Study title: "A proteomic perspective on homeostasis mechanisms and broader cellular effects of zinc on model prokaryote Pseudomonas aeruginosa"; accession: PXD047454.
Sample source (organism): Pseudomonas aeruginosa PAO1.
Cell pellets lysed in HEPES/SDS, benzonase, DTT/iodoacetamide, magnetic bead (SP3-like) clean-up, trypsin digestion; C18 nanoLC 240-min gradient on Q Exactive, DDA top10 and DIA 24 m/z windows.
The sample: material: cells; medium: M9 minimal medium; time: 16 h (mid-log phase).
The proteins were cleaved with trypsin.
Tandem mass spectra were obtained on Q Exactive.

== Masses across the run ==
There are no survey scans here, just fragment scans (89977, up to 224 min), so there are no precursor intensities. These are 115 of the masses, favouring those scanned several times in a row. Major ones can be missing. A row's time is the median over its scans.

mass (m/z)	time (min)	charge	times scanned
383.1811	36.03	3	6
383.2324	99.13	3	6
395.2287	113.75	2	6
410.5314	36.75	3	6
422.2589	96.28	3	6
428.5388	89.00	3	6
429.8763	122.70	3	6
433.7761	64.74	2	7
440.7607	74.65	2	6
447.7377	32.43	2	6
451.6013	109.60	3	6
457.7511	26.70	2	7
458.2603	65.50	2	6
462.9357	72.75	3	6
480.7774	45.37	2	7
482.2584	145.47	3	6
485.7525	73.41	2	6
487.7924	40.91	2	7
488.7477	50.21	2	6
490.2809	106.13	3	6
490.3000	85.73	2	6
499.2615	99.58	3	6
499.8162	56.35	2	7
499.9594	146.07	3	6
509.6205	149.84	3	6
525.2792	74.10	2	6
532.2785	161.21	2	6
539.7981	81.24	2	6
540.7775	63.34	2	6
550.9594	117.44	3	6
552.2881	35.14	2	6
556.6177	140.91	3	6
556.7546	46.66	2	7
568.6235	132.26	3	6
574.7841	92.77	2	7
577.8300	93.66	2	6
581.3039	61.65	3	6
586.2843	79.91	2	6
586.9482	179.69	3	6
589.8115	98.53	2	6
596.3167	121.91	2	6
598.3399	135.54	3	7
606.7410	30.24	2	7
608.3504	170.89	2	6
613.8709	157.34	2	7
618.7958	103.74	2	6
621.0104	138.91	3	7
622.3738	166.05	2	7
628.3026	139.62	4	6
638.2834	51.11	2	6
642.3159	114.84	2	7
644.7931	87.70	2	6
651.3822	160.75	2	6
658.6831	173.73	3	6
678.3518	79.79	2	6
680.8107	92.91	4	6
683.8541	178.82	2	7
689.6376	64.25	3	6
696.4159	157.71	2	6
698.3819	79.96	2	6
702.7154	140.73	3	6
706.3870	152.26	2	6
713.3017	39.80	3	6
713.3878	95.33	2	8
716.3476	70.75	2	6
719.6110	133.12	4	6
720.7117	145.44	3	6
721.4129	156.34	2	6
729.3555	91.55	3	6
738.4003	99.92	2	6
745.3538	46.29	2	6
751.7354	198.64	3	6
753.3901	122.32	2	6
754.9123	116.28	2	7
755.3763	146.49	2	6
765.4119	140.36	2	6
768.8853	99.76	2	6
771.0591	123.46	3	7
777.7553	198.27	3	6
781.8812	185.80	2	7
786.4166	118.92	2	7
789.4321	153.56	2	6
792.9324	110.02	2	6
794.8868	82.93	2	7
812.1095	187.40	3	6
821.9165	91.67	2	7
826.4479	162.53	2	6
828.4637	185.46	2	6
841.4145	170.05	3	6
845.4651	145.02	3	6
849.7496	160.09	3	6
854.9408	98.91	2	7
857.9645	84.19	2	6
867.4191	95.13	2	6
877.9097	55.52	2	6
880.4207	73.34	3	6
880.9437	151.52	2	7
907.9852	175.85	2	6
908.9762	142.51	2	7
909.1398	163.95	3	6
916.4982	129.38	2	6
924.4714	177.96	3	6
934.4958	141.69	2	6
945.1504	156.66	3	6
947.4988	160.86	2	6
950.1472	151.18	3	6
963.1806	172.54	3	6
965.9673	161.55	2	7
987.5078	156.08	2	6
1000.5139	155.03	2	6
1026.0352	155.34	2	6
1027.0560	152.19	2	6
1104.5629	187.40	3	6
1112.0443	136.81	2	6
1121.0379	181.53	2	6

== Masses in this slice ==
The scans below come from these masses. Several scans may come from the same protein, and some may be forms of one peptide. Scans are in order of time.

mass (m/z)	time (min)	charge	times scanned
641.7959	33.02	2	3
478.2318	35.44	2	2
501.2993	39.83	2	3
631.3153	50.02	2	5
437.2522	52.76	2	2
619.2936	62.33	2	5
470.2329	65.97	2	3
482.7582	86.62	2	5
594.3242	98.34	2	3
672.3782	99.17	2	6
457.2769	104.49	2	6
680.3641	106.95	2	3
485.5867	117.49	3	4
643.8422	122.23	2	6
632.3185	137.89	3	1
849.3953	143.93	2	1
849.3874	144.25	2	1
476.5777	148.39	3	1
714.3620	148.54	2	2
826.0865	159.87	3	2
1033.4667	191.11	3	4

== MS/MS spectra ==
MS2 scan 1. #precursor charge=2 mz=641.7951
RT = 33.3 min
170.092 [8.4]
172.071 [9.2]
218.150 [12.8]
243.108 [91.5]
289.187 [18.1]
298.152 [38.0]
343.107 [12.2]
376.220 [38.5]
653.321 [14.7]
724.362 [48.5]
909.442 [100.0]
Ions assigned: 218.150 y2 +AK | 289.187 y3 +A | 376.220 y4 +S | 653.321 y6 +NY | 724.362 y7 +A | 909.442 y9 +GQ | 243.108 b3 +AGN | 172.071 int(GN)
Assignment: AGNMGQANYSAAK (very strong)

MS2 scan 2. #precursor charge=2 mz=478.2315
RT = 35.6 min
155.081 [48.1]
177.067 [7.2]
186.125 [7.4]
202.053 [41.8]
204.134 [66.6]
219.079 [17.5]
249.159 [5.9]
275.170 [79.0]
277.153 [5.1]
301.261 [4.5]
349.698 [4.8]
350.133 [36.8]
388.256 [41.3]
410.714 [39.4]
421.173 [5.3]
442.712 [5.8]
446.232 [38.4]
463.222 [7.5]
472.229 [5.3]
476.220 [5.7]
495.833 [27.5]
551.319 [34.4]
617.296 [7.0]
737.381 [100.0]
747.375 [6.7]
Ions assigned: 204.134 y2 +GK | 275.170 y3 +A | 388.256 y4 +L | 551.319 y5 +Y | 737.381 y7 +GE | 442.712 y8^2 +M[Oxidation] | 219.079 b2 +AM[Oxidation] | 186.125 y2-H2O | 410.714 y8-CH4SO^2 | 155.081 b2-CH4SO | 617.296 b6-CH4SO | 446.232 prec-CH4SO^2 | 249.159 int(YL-CO) | 277.153 int(YL) | 350.133 int(GEY) | 463.222 int(GEYL)
Assignment: AM[Oxidation]GEYLAGK (very strong)

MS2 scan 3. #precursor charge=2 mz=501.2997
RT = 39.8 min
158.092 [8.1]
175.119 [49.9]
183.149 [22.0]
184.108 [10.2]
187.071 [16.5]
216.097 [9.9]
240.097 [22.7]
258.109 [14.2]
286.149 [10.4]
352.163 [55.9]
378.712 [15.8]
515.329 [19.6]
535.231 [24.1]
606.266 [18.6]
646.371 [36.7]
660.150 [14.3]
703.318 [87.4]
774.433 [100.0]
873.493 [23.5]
Ions assigned: 175.119 y1 +R | 515.329 y4 +IVQ | 646.371 y5 +M | 774.433 y6 +Q | 873.493 y7 +V | 158.092 y1-NH3 | 286.149 y2-NH3
Assignment: KVQMIVQR (very strong)

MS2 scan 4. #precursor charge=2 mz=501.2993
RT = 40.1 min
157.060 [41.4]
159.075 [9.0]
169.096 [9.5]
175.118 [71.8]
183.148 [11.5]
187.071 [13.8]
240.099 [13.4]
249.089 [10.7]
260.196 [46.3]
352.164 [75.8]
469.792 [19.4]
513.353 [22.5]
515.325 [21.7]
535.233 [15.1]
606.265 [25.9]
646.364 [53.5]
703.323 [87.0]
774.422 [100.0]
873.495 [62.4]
The same precursor as scan 3 and at about the same time. Shared peaks include scan 3's y1, y4, y5, y6 and y7.
Ions assigned: 175.118 y1 +R | 515.325 y4 +IVQ | 646.364 y5 +M | 774.422 y6 +Q | 873.495 y7 +V
Assignment: KVQMIVQR (very strong)

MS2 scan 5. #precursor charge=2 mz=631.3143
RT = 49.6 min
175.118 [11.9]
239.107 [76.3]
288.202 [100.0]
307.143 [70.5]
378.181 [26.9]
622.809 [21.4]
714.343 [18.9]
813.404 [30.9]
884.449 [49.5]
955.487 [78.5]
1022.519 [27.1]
Ions assigned: 307.143 y2 +C[Carbamidomethyl]K | 378.181 y3 +A | 714.343 b6 | 813.404 b7 +V | 884.449 b8 +A | 955.487 b9 +A
Assignment: ERLDEAVAAC[Carbamidomethyl]K (strong)

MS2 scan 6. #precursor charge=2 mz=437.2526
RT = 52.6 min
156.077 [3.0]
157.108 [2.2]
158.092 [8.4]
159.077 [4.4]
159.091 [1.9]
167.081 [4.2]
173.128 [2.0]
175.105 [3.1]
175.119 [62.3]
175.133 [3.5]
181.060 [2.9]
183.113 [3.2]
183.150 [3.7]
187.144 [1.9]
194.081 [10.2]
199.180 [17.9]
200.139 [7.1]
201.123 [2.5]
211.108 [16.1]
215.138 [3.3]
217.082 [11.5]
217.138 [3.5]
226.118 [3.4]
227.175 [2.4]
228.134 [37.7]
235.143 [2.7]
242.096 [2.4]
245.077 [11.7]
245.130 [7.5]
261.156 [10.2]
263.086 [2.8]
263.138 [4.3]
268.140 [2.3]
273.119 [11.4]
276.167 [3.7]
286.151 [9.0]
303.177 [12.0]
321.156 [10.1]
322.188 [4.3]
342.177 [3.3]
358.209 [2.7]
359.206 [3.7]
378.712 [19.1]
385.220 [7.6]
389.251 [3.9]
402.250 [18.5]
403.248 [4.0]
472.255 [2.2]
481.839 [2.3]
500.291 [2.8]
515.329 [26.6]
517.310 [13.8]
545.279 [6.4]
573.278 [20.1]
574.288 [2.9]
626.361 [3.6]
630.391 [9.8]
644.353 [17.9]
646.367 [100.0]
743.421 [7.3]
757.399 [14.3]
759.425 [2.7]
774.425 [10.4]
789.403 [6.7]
Relative to scan 4, this peptide measures about 128.09 Da lighter. Shared peaks include that scan's y1, y4, y5 and y6.
Ions assigned: 175.119 y1 +R | 303.177 y2 +Q | 402.250 y3 +V | 515.329 y4 +I | 646.367 y5 +M | 774.425 y6 +Q | 228.134 b2 +VQ | 472.255 b4 +MI | 157.108 y1-H2O | 158.092 y1-NH3 | 286.151 y2-NH3 | 385.220 y3-NH3 | 757.399 y6-NH3 | 211.108 b2-NH3 | 200.139 a2 | 217.138 int(MI-CO) | 245.130 int(MI)
Assignment: VQMIVQR (very strong)

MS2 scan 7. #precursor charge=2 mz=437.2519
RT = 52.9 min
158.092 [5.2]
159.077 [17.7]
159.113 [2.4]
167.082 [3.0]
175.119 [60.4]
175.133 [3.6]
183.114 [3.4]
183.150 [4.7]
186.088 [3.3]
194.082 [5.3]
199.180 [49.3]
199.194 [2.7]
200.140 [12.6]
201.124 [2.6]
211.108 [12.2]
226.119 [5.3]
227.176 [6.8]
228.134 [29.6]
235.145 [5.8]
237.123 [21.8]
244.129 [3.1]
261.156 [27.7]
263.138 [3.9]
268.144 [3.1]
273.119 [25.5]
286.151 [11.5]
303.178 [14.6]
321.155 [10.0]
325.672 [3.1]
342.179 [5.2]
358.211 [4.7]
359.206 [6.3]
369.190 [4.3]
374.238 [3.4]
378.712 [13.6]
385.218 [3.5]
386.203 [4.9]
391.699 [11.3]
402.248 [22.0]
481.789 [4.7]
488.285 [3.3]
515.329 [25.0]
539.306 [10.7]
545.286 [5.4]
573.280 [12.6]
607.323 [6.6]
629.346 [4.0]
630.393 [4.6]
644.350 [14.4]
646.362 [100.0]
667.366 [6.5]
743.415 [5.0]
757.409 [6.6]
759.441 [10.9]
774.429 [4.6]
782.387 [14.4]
Same precursor as scan 6 and at about the same time. Recurring here: scan 6's b2, y1, y2, y3, y4, y5 and y6.
Ions assigned: 175.119 y1 +R | 303.178 y2 +Q | 402.248 y3 +V | 515.329 y4 +I | 646.362 y5 +M | 774.429 y6 +Q | 228.134 b2 +VQ | 158.092 y1-NH3 | 286.151 y2-NH3 | 385.218 y3-NH3 | 629.346 y5-NH3 | 757.409 y6-NH3 | 211.108 b2-NH3 | 200.140 a2
Assignment: VQMIVQR (very strong)

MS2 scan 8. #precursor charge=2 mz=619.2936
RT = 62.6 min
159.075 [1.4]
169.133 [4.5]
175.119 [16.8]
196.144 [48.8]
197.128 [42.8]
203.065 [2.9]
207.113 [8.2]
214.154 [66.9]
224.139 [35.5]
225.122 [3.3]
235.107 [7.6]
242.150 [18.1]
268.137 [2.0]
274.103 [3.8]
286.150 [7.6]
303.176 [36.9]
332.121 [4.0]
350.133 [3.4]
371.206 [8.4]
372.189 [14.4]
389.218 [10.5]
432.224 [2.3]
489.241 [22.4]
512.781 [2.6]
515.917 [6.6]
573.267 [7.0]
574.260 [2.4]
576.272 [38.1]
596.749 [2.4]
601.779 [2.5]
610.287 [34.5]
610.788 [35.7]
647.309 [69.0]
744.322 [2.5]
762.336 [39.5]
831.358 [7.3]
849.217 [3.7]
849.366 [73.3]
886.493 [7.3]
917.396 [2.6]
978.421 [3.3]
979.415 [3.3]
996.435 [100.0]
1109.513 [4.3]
Ions assigned: 175.119 y1 +R | 303.176 y2 +Q | 432.224 y3 +E | 489.241 y4 +G | 576.272 y5 +S | 647.309 y6 +A | 762.336 y7 +D | 849.366 y8 +S | 996.435 y9 +F | 1109.513 y10 +L | 242.150 b2 +QL | 389.218 b3 +F | 286.150 y2-NH3 | 744.322 y7-H2O | 831.358 y8-H2O | 978.421 y9-H2O | 979.415 y9-NH3 | 224.139 b2-H2O | 225.122 b2-NH3 | 371.206 b3-H2O | 372.189 b3-NH3 | 573.267 b5-H2O | 917.396 b9-H2O | 214.154 a2 | 610.287 prec-H2O^2 | 159.075 int(AS) | 203.065 int(SD) | 207.113 int(FS-CO) | 235.107 int(FS) | 274.103 int(SDA) | 332.121 int(FSD-H2O) | 350.133 int(FSD) | 610.788 prec-H2O^2 iso1
Assignment: QLFSDASGEQR (very strong)

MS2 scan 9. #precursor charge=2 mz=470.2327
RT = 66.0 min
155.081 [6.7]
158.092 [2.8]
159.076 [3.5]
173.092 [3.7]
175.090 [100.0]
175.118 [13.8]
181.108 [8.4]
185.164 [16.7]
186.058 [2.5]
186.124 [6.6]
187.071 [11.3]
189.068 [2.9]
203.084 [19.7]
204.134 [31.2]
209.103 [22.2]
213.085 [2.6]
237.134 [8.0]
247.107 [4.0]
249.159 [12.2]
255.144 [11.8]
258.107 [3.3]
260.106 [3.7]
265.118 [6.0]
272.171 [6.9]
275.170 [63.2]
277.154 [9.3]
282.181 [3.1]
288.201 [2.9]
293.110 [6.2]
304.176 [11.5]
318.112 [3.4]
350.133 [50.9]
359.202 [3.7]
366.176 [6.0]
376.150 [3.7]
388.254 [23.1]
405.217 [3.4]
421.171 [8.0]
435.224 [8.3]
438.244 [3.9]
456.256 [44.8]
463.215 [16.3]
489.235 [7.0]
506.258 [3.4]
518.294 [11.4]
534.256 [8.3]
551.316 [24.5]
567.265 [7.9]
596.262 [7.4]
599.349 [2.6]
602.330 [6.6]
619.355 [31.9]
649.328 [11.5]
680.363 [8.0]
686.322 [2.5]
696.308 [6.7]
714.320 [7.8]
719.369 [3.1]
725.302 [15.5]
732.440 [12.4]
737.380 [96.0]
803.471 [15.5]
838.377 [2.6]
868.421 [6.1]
Relative to scan 2, the neutral mass is about 16.00 Da lighter. Recurring here: that scan's y2, y3, y4, y5 and y7. Shifted by that mass: scan 2's b2 to 203.084.
Ions assigned: 204.134 y2 +GK | 275.170 y3 +A | 388.254 y4 +L | 551.316 y5 +Y | 680.363 y6 +E | 737.380 y7 +G | 868.421 y8 +M | 203.084 b2 +AM | 260.106 b3 +G | 186.124 y2-H2O | 719.369 y7-H2O | 175.090 a2 | 159.076 int(GE-CO) | 187.071 int(GE) | 189.068 int(MG) | 249.159 int(YL-CO) | 265.118 int(EY-CO) | 277.154 int(YL) | 293.110 int(EY) | 318.112 int(MGE) | 350.133 int(GEY) | 463.215 int(GEYL)
Assignment: AMGEYLAGK (very strong)
Another precursor seems to contribute: VHENSFLQPSPR, charge 3, m/z 470.91; its peaks: 175.118 y1 | 237.134 b2 | 272.171 y2 | 359.202 y3 | 366.176 b3 | 456.256 y4 | 714.320 b6

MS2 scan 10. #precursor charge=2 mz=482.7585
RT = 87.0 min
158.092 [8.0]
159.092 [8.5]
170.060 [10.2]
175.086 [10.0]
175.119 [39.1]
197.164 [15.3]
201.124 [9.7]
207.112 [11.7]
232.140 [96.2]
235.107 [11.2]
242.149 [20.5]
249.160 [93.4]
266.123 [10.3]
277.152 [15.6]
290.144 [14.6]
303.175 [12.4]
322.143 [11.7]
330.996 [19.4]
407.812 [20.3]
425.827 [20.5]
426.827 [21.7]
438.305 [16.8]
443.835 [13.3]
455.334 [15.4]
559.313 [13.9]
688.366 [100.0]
Ions assigned: 175.119 y1 +R | 232.140 y2 +G | 559.313 y5 +VLD | 688.366 y6 +E | 277.152 b2 +LY | 158.092 y1-NH3 | 249.160 a2
Assignment: LYEVLDGR (very strong)

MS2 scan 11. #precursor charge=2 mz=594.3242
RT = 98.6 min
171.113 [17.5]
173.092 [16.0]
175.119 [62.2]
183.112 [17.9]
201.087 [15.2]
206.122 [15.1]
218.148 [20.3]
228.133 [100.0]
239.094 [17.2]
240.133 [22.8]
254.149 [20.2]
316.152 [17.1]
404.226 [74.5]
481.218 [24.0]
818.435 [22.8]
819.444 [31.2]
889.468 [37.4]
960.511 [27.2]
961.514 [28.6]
Ions assigned: 218.148 y2 +AK | 404.226 y3 +W | 818.435 y7 | 889.468 y8 +A | 960.511 y9 +A | 228.133 b3 +AGV | 171.113 int(VA) | 961.514 y9 iso1
Assignment: AGVAADTVVWAK (strong)

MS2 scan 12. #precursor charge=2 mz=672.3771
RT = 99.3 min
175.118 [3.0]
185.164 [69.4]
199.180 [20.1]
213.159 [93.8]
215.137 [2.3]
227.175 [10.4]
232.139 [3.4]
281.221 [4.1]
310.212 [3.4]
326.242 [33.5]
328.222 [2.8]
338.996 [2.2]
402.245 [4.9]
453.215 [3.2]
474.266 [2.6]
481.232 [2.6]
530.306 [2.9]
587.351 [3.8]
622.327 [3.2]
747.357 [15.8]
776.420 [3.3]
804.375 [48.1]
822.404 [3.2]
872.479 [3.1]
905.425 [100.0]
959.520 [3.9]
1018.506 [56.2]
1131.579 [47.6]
Ions assigned: 175.118 y1 +R | 232.139 y2 +G | 402.245 y4 +GL | 530.306 y5 +Q | 747.357 y7 +GC[Carbamidomethyl] | 804.375 y8 +G | 905.425 y9 +T | 453.215 y9^2 | 1018.506 y10 +I | 213.159 b2 +VI | 326.242 b3 +I | 185.164 a2 | 199.180 int(II-CO) | 215.137 int(IT) | 227.175 int(II) | 310.212 int(IIT-H2O) | 328.222 int(IIT)
Assignment: VIIITGGC[Carbamidomethyl]QGLGR (very strong)

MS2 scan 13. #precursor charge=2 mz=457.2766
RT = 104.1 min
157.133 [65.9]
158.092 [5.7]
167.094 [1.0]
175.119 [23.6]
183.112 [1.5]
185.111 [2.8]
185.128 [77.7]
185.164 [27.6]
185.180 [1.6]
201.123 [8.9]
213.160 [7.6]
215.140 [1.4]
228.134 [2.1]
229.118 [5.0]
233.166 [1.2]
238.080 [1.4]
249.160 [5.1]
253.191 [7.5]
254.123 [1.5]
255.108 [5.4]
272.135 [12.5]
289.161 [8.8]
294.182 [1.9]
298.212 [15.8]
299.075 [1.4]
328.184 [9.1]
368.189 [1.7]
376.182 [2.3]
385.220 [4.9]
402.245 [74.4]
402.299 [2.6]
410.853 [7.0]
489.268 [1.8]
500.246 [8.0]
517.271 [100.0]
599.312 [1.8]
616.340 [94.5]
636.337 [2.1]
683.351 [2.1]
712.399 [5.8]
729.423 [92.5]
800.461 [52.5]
Ions assigned: 175.119 y1 +R | 289.161 y2 +N | 402.245 y3 +L | 517.271 y4 +D | 616.340 y5 +V | 729.423 y6 +L | 800.461 y7 +A | 185.128 b2 +LA | 298.212 b3 +L | 158.092 y1-NH3 | 272.135 y2-NH3 | 385.220 y3-NH3 | 500.246 y4-NH3 | 599.312 y5-NH3 | 712.399 y6-NH3 | 157.133 a2 | 185.164 int(LV-CO) | 201.123 int(DL-CO) | 213.160 int(LV) | 228.134 int(LN) | 229.118 int(DL) | 328.184 int(LVD)
Assignment: LALVDLNR (very strong)

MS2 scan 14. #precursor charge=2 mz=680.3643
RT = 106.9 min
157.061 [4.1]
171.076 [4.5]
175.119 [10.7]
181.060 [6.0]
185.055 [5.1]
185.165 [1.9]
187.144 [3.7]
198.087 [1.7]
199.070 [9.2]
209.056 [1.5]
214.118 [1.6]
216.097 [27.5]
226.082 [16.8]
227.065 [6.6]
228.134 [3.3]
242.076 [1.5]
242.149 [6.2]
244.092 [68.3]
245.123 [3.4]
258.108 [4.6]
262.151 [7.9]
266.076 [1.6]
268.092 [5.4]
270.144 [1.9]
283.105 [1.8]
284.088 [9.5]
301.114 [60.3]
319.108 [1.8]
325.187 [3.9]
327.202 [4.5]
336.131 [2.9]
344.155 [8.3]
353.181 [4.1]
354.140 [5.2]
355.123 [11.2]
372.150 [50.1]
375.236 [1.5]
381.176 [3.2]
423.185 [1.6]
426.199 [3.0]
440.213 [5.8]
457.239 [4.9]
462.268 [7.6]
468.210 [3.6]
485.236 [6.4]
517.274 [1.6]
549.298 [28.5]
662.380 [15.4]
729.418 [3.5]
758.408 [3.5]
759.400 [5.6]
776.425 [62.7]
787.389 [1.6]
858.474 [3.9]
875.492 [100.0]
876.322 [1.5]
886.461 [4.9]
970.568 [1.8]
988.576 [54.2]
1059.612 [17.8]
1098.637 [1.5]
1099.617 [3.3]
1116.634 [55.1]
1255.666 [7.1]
Ions assigned: 175.119 y1 +R | 262.151 y2 +S | 375.236 y3 +I | 462.268 y4 +S | 549.298 y5 +S | 662.380 y6 +I | 776.425 y7 +N | 875.492 y8 +V | 988.576 y9 +I | 1059.612 y10 +A | 1116.634 y11 +G | 244.092 b2 +NE | 301.114 b3 +G | 372.150 b4 +A | 485.236 b5 +I | 245.123 y2-NH3 | 758.408 y7-H2O | 759.400 y7-NH3 | 858.474 y8-NH3 | 970.568 y9-H2O | 1099.617 y11-NH3 | 226.082 b2-H2O | 227.065 b2-NH3 | 283.105 b3-H2O | 284.088 b3-NH3 | 354.140 b4-H2O | 355.123 b4-NH3 | 468.210 b5-NH3 | 216.097 a2 | 344.155 a4 | 457.239 a5 | 214.118 int(VN) | 228.134 int(NI) | 242.149 int(GAI) | 258.108 int(EGA) | 327.202 int(IVN)
Assignment: NEGAIVNISSISR (very strong)

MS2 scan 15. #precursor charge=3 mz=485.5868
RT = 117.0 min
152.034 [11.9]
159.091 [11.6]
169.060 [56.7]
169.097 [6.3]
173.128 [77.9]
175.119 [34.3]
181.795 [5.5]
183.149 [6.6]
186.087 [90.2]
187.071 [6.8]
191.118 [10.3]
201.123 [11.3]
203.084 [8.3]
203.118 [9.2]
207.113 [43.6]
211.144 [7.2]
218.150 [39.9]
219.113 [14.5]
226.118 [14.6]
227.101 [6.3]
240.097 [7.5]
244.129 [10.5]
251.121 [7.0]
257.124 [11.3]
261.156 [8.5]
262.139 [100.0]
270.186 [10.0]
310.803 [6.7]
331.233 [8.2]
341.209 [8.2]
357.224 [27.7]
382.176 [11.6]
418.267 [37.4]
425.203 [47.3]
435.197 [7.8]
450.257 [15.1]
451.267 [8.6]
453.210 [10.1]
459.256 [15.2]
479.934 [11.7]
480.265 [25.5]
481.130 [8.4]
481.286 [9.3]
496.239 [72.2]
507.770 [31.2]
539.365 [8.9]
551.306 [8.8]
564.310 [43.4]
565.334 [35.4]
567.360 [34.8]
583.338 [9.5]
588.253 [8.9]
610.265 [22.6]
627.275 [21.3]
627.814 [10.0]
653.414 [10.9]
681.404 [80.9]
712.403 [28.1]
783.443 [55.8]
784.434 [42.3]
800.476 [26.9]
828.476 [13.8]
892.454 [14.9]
Ions assigned: 262.139 y2 +DK | 425.203 y3 +Y | 496.239 y4 +A | 627.275 y5 +M | 627.814 y10^2 | 201.123 b2 +TV | 357.224 b3 +R | 567.360 b5 +PL | 681.404 b6 +N | 341.209 b6^2 | 828.476 b7 +F | 480.265 b8^2 +M | 244.129 y2-H2O | 173.128 a2 | 539.365 a5 | 800.476 a7 | 481.286 int(RPLN)
Assignment: TVRPLNFMAYDK (very strong)
Another precursor seems to contribute: GQAFFSLAK, charge 2, m/z 484.76; its peaks: 186.087 b2 | 218.150 y2 | 257.124 b3 | 331.233 y3 | 418.267 y4 | 565.334 y5 | 712.403 y6 | 783.443 y7

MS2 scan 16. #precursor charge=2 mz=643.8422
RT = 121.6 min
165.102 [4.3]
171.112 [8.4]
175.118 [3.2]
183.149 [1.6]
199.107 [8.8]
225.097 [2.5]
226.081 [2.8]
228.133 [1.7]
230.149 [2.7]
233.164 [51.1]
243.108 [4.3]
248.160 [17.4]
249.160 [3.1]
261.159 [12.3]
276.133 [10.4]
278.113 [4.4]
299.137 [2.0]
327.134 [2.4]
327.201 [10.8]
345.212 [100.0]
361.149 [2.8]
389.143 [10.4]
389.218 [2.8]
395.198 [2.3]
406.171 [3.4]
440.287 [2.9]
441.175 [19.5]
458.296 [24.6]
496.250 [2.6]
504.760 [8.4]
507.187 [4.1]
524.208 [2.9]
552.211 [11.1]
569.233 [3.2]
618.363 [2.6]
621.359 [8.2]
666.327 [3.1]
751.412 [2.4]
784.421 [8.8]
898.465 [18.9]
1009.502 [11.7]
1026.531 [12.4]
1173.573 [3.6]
Ions assigned: 248.160 y2 +TK | 345.212 y3 +P | 458.296 y4 +L | 621.359 y5 +Y | 784.421 y6 +Y | 898.465 y7 +N | 1026.531 y8 +Q | 261.159 b2 +LF | 389.218 b3 +Q | 666.327 b5 +NY | 230.149 y2-H2O | 327.201 y3-H2O | 440.287 y4-H2O | 1009.502 y8-NH3 | 504.760 y8-H2O^2 | 233.164 a2 | 171.112 int(PT-CO) | 199.107 int(PT) | 243.108 int(QN) | 276.133 int(FQ) | 278.113 int(NY) | 299.137 int(YY-CO) | 327.134 int(YY) | 406.171 int(QNY) | 441.175 int(NYY) | 569.233 int(QNYY)
Assignment: LFQNYYLPTK (very strong)

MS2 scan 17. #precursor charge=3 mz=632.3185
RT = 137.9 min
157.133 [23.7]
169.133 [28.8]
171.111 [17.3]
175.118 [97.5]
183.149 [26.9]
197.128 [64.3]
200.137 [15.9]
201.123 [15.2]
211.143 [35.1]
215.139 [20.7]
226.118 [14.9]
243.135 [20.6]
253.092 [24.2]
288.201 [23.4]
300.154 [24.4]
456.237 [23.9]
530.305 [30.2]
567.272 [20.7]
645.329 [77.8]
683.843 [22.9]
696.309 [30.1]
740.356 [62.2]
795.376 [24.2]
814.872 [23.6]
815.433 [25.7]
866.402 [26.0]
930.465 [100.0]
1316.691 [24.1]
Ions assigned: 175.118 y1 +R | 530.305 y4 +NLQ | 645.329 y5 +D | 815.433 y7 +GL | 930.465 y8 +D | 696.309 b6 | 795.376 b7 +V | 866.402 b8 +A | 740.356 b14^2 | 171.111 int(VA) | 253.092 int(HD)
Assignment: IHDWSGVAVDGLDNLQR (very strong)

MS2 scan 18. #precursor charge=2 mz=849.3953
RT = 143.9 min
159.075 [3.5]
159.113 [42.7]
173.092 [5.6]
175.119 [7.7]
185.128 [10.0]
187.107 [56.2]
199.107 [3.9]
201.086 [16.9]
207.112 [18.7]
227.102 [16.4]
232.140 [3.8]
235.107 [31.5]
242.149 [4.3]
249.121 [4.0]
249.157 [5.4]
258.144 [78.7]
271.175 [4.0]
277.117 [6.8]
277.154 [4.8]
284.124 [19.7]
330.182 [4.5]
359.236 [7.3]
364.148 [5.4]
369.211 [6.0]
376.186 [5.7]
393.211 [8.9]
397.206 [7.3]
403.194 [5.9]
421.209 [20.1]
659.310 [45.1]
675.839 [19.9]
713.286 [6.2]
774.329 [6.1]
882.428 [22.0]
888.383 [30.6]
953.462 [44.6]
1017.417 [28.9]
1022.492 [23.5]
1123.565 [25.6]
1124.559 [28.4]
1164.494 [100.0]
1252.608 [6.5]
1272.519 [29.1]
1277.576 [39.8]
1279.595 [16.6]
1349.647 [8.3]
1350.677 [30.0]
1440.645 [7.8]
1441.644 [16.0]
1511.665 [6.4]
Ions assigned: 175.119 y1 +R | 232.140 y2 +G | 659.310 y5 +YYT | 774.329 y6 +D | 888.383 y7 +N | 1017.417 y8 +E | 1164.494 y9 +F | 1277.576 y10 +I | 1440.645 y11 +Y | 1511.665 y12 +A | 187.107 b2 +SV | 258.144 b3 +A | 421.209 b4 +Y | 403.194 b4-H2O | 159.113 a2 | 393.211 a4 | 159.075 int(TG) | 207.112 int(AY-CO) | 235.107 int(AY) | 249.121 int(FE-CO) | 249.157 int(YI-CO) | 277.117 int(FE) | 277.154 int(YI)
Assignment: SVAYIFENDYYTGR (very strong)

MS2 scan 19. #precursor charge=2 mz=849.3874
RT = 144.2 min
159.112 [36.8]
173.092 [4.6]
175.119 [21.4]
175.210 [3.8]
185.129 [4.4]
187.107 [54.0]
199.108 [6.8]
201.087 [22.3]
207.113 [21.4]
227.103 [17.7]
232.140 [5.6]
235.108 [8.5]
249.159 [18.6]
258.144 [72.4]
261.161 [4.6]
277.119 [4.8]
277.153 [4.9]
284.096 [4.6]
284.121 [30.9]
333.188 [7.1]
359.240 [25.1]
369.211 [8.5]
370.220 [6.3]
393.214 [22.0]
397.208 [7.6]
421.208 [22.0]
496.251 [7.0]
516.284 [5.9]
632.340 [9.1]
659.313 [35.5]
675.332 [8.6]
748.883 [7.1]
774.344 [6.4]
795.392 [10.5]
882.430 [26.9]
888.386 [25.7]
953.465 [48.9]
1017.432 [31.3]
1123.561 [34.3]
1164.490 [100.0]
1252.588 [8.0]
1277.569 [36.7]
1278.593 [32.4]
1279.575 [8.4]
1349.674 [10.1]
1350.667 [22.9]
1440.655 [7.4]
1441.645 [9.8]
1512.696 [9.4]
The same precursor as scan 18 and at about the same time. Recurring here: that scan's y2, y5, y6, y7, y8, y9, y10 and y11.
Ions assigned: 175.119 y1 +R | 232.140 y2 +G | 333.188 y3 +T | 496.251 y4 +Y | 659.313 y5 +Y | 774.344 y6 +D | 888.386 y7 +N | 1017.432 y8 +E | 1164.490 y9 +F | 1277.569 y10 +I | 1440.655 y11 +Y | 187.107 b2 +SV | 258.144 b3 +A | 421.208 b4 +Y | 516.284 b5-H2O | 159.112 a2 | 393.214 a4 | 207.113 int(AY-CO) | 235.108 int(AY) | 249.159 int(YI-CO) | 261.161 int(IF) | 277.119 int(FE) | 277.153 int(YI)
Assignment: SVAYIFENDYYTGR (strong)

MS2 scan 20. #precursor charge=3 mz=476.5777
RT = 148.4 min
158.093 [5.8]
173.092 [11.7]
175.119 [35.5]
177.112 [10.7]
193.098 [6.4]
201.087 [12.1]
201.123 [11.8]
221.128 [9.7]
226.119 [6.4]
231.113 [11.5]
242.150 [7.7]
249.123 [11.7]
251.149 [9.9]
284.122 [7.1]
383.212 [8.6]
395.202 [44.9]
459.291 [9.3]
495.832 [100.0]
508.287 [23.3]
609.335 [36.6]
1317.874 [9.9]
Ions assigned: 175.119 y1 +R | 395.202 y3 +GY | 508.287 y4 +I | 609.335 y5 +T | 201.087 b2 +AE | 158.093 y1-NH3 | 284.122 b3-H2O | 173.092 a2 | 221.128 int(TF-CO) | 231.113 int(TF-H2O) | 242.150 int(LQ) | 249.123 int(TF)
Assignment: AETFLQETIGYR (strong)

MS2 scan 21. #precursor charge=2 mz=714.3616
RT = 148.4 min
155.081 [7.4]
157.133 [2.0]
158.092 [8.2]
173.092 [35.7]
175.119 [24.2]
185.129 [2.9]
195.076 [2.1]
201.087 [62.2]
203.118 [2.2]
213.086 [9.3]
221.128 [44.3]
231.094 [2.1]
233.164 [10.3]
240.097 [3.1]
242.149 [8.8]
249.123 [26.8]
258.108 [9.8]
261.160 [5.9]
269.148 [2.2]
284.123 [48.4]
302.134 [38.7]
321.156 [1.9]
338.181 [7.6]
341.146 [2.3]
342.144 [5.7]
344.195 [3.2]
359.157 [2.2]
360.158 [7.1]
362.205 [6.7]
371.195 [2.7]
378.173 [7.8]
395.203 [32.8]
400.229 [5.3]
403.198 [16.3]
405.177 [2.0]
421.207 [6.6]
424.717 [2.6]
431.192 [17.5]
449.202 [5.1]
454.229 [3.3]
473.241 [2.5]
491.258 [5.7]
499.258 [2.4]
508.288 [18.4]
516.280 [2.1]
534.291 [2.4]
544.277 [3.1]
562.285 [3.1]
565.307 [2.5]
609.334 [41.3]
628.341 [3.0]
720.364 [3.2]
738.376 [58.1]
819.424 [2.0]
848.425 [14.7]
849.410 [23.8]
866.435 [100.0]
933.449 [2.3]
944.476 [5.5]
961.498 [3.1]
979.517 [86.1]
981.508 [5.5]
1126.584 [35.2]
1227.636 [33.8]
The same neutral mass as scan 20, at another charge and at about the same time. The peaks in common include that scan's b2, y1, y3, y4 and y5.
Ions assigned: 175.119 y1 +R | 338.181 y2 +Y | 395.203 y3 +G | 508.288 y4 +I | 609.334 y5 +T | 738.376 y6 +E | 866.435 y7 +Q | 979.517 y8 +L | 1126.584 y9 +F | 1227.636 y10 +T | 201.087 b2 +AE | 302.134 b3 +T | 449.202 b4 +F | 562.285 b5 +L | 158.092 y1-NH3 | 321.156 y2-NH3 | 378.173 y3-NH3 | 491.258 y4-NH3 | 720.364 y6-H2O | 848.425 y7-H2O | 849.410 y7-NH3 | 424.717 y7-H2O^2 | 284.123 b3-H2O | 431.192 b4-H2O | 544.277 b5-H2O | 173.092 a2 | 421.207 a4 | 534.291 a5 | 221.128 int(TF-CO) | 233.164 int(FL-CO) | 240.097 int(QE-H2O) | 242.149 int(LQ) | 249.123 int(TF) | 258.108 int(QE) | 261.160 int(FL) | 341.146 int(QET-H2O) | 344.195 int(TFL-H2O) | 359.157 int(QET) | 362.205 int(TFL) | 371.195 int(LQE)
Assignment: AETFLQETIGYR (very strong)

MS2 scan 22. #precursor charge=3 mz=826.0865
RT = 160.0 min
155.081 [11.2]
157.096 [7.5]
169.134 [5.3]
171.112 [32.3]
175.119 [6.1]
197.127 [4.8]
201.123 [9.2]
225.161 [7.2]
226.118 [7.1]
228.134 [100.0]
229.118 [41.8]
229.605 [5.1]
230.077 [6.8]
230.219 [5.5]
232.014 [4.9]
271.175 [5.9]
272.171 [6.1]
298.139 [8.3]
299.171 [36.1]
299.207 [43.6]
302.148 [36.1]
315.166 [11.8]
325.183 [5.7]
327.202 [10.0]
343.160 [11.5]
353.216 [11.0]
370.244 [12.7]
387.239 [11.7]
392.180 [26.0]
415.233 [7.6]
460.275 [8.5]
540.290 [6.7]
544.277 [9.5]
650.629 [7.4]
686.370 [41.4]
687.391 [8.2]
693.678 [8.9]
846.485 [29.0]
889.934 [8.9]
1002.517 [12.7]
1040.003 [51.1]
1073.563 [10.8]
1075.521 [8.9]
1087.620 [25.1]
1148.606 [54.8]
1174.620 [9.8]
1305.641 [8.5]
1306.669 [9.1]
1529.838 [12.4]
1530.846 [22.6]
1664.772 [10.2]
Ions assigned: 460.275 y4 | 686.370 y6 +PE | 1002.517 y9 +GMK | 1073.563 y10 +A | 1174.620 y11 +T | 1305.641 y12 +M | 1664.772 y15 +ETE | 1040.003 y19^2 | 1075.521 y20^2 +A | 171.112 b2 +VA | 228.134 b3 +G | 327.202 b4 +V | 299.207 a4 | 226.118 int(APG) | 298.139 int(PEA) | 299.171 int(AGVA) | 302.148 int(PGF) | 325.183 int(GVAP) | 415.233 int(PGFI) | 544.277 int(PGFIE)
Assignment: VAGVAPGFIETEMTAGMKPEALEK (strong)

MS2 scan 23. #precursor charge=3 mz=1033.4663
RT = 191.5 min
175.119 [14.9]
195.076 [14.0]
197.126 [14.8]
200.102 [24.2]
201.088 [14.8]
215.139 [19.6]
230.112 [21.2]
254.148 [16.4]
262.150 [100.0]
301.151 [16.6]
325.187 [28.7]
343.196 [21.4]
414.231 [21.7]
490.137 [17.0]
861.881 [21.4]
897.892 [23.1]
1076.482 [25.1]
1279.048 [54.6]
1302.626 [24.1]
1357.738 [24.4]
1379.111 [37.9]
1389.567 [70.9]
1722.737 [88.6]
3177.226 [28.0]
Ions assigned: 175.119 y1 +R | 262.150 y2 +S | 1389.567 y11 | 1722.737 y14 +PVH | 861.881 y14^2 | 1076.482 y18^2 | 1279.048 y21^2 +FEE | 215.139 b2 +IT | 343.196 b3 +Q | 414.231 b4 +A | 197.126 b2-H2O | 325.187 b3-H2O | 200.102 int(QA) | 230.112 int(TQ) | 301.151 int(TQA)
Assignment: ITQAQFEELMNAPVHDYSEFANWDSR (strong)

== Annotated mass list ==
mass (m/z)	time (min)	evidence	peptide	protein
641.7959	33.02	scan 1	AGNMGQANYSAAK	fabG
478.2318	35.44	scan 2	AM[Oxidation]GEYLAGK	fabG
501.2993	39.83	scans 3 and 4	KVQMIVQR	wbpG
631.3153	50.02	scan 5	ERLDEAVAAC[Carbamidomethyl]K	fabG
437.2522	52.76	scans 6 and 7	VQMIVQR	wbpG
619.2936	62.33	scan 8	QLFSDASGEQR	wbpG
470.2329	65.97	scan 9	AMGEYLAGK	fabG
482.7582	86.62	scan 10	LYEVLDGR	Glutathione S-transferase (Q9I399)
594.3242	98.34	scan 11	AGVAADTVVWAK	fabG
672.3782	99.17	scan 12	VIIITGGC[Carbamidomethyl]QGLGR	fabG
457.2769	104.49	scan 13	LALVDLNR	fabG
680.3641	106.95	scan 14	NEGAIVNISSISR	fabG
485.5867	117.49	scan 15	TVRPLNFMAYDK	wbpG
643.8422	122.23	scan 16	LFQNYYLPTK	wbpG
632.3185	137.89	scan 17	IHDWSGVAVDGLDNLQR	Glutathione S-transferase (Q9I399)
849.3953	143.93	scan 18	SVAYIFENDYYTGR	fabG
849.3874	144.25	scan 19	SVAYIFENDYYTGR	fabG
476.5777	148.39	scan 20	AETFLQETIGYR	wbpG
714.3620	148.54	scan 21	AETFLQETIGYR	wbpG
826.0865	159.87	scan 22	VAGVAPGFIETEMTAGMKPEALEK	fabG
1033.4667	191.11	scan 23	ITQAQFEELMNAPVHDYSEFANWDSR	wbpG

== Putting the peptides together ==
- Scans 1, 2, 5, 9, 11, 12, 13, 14, 18, 19 and 22: 9 peptides of 2,3-dihydroxy-2,3-dihydro-p-cumate dehydrogenase (fabG, A0A069Q7C3). These scans cover residues 7-28, 32-50, 141-178, 187-210 and 229-242 of its 252 residues.
- Scans 3, 4, 6, 7, 8, 15, 16, 20, 21 and 23: 7 peptides of LPS biosynthesis protein WbpG (wbpG, Q9HZ78). These scans cover residues 38-48, 230-241, 244-255, 269-278, 329-354 and 360-367 of its 377 residues.
- Scans 10 and 17: 2 peptides of Glutathione S-transferase (PA1623, Q9I399). These scans cover residues 136-143 and 167-183 of its 220 residues.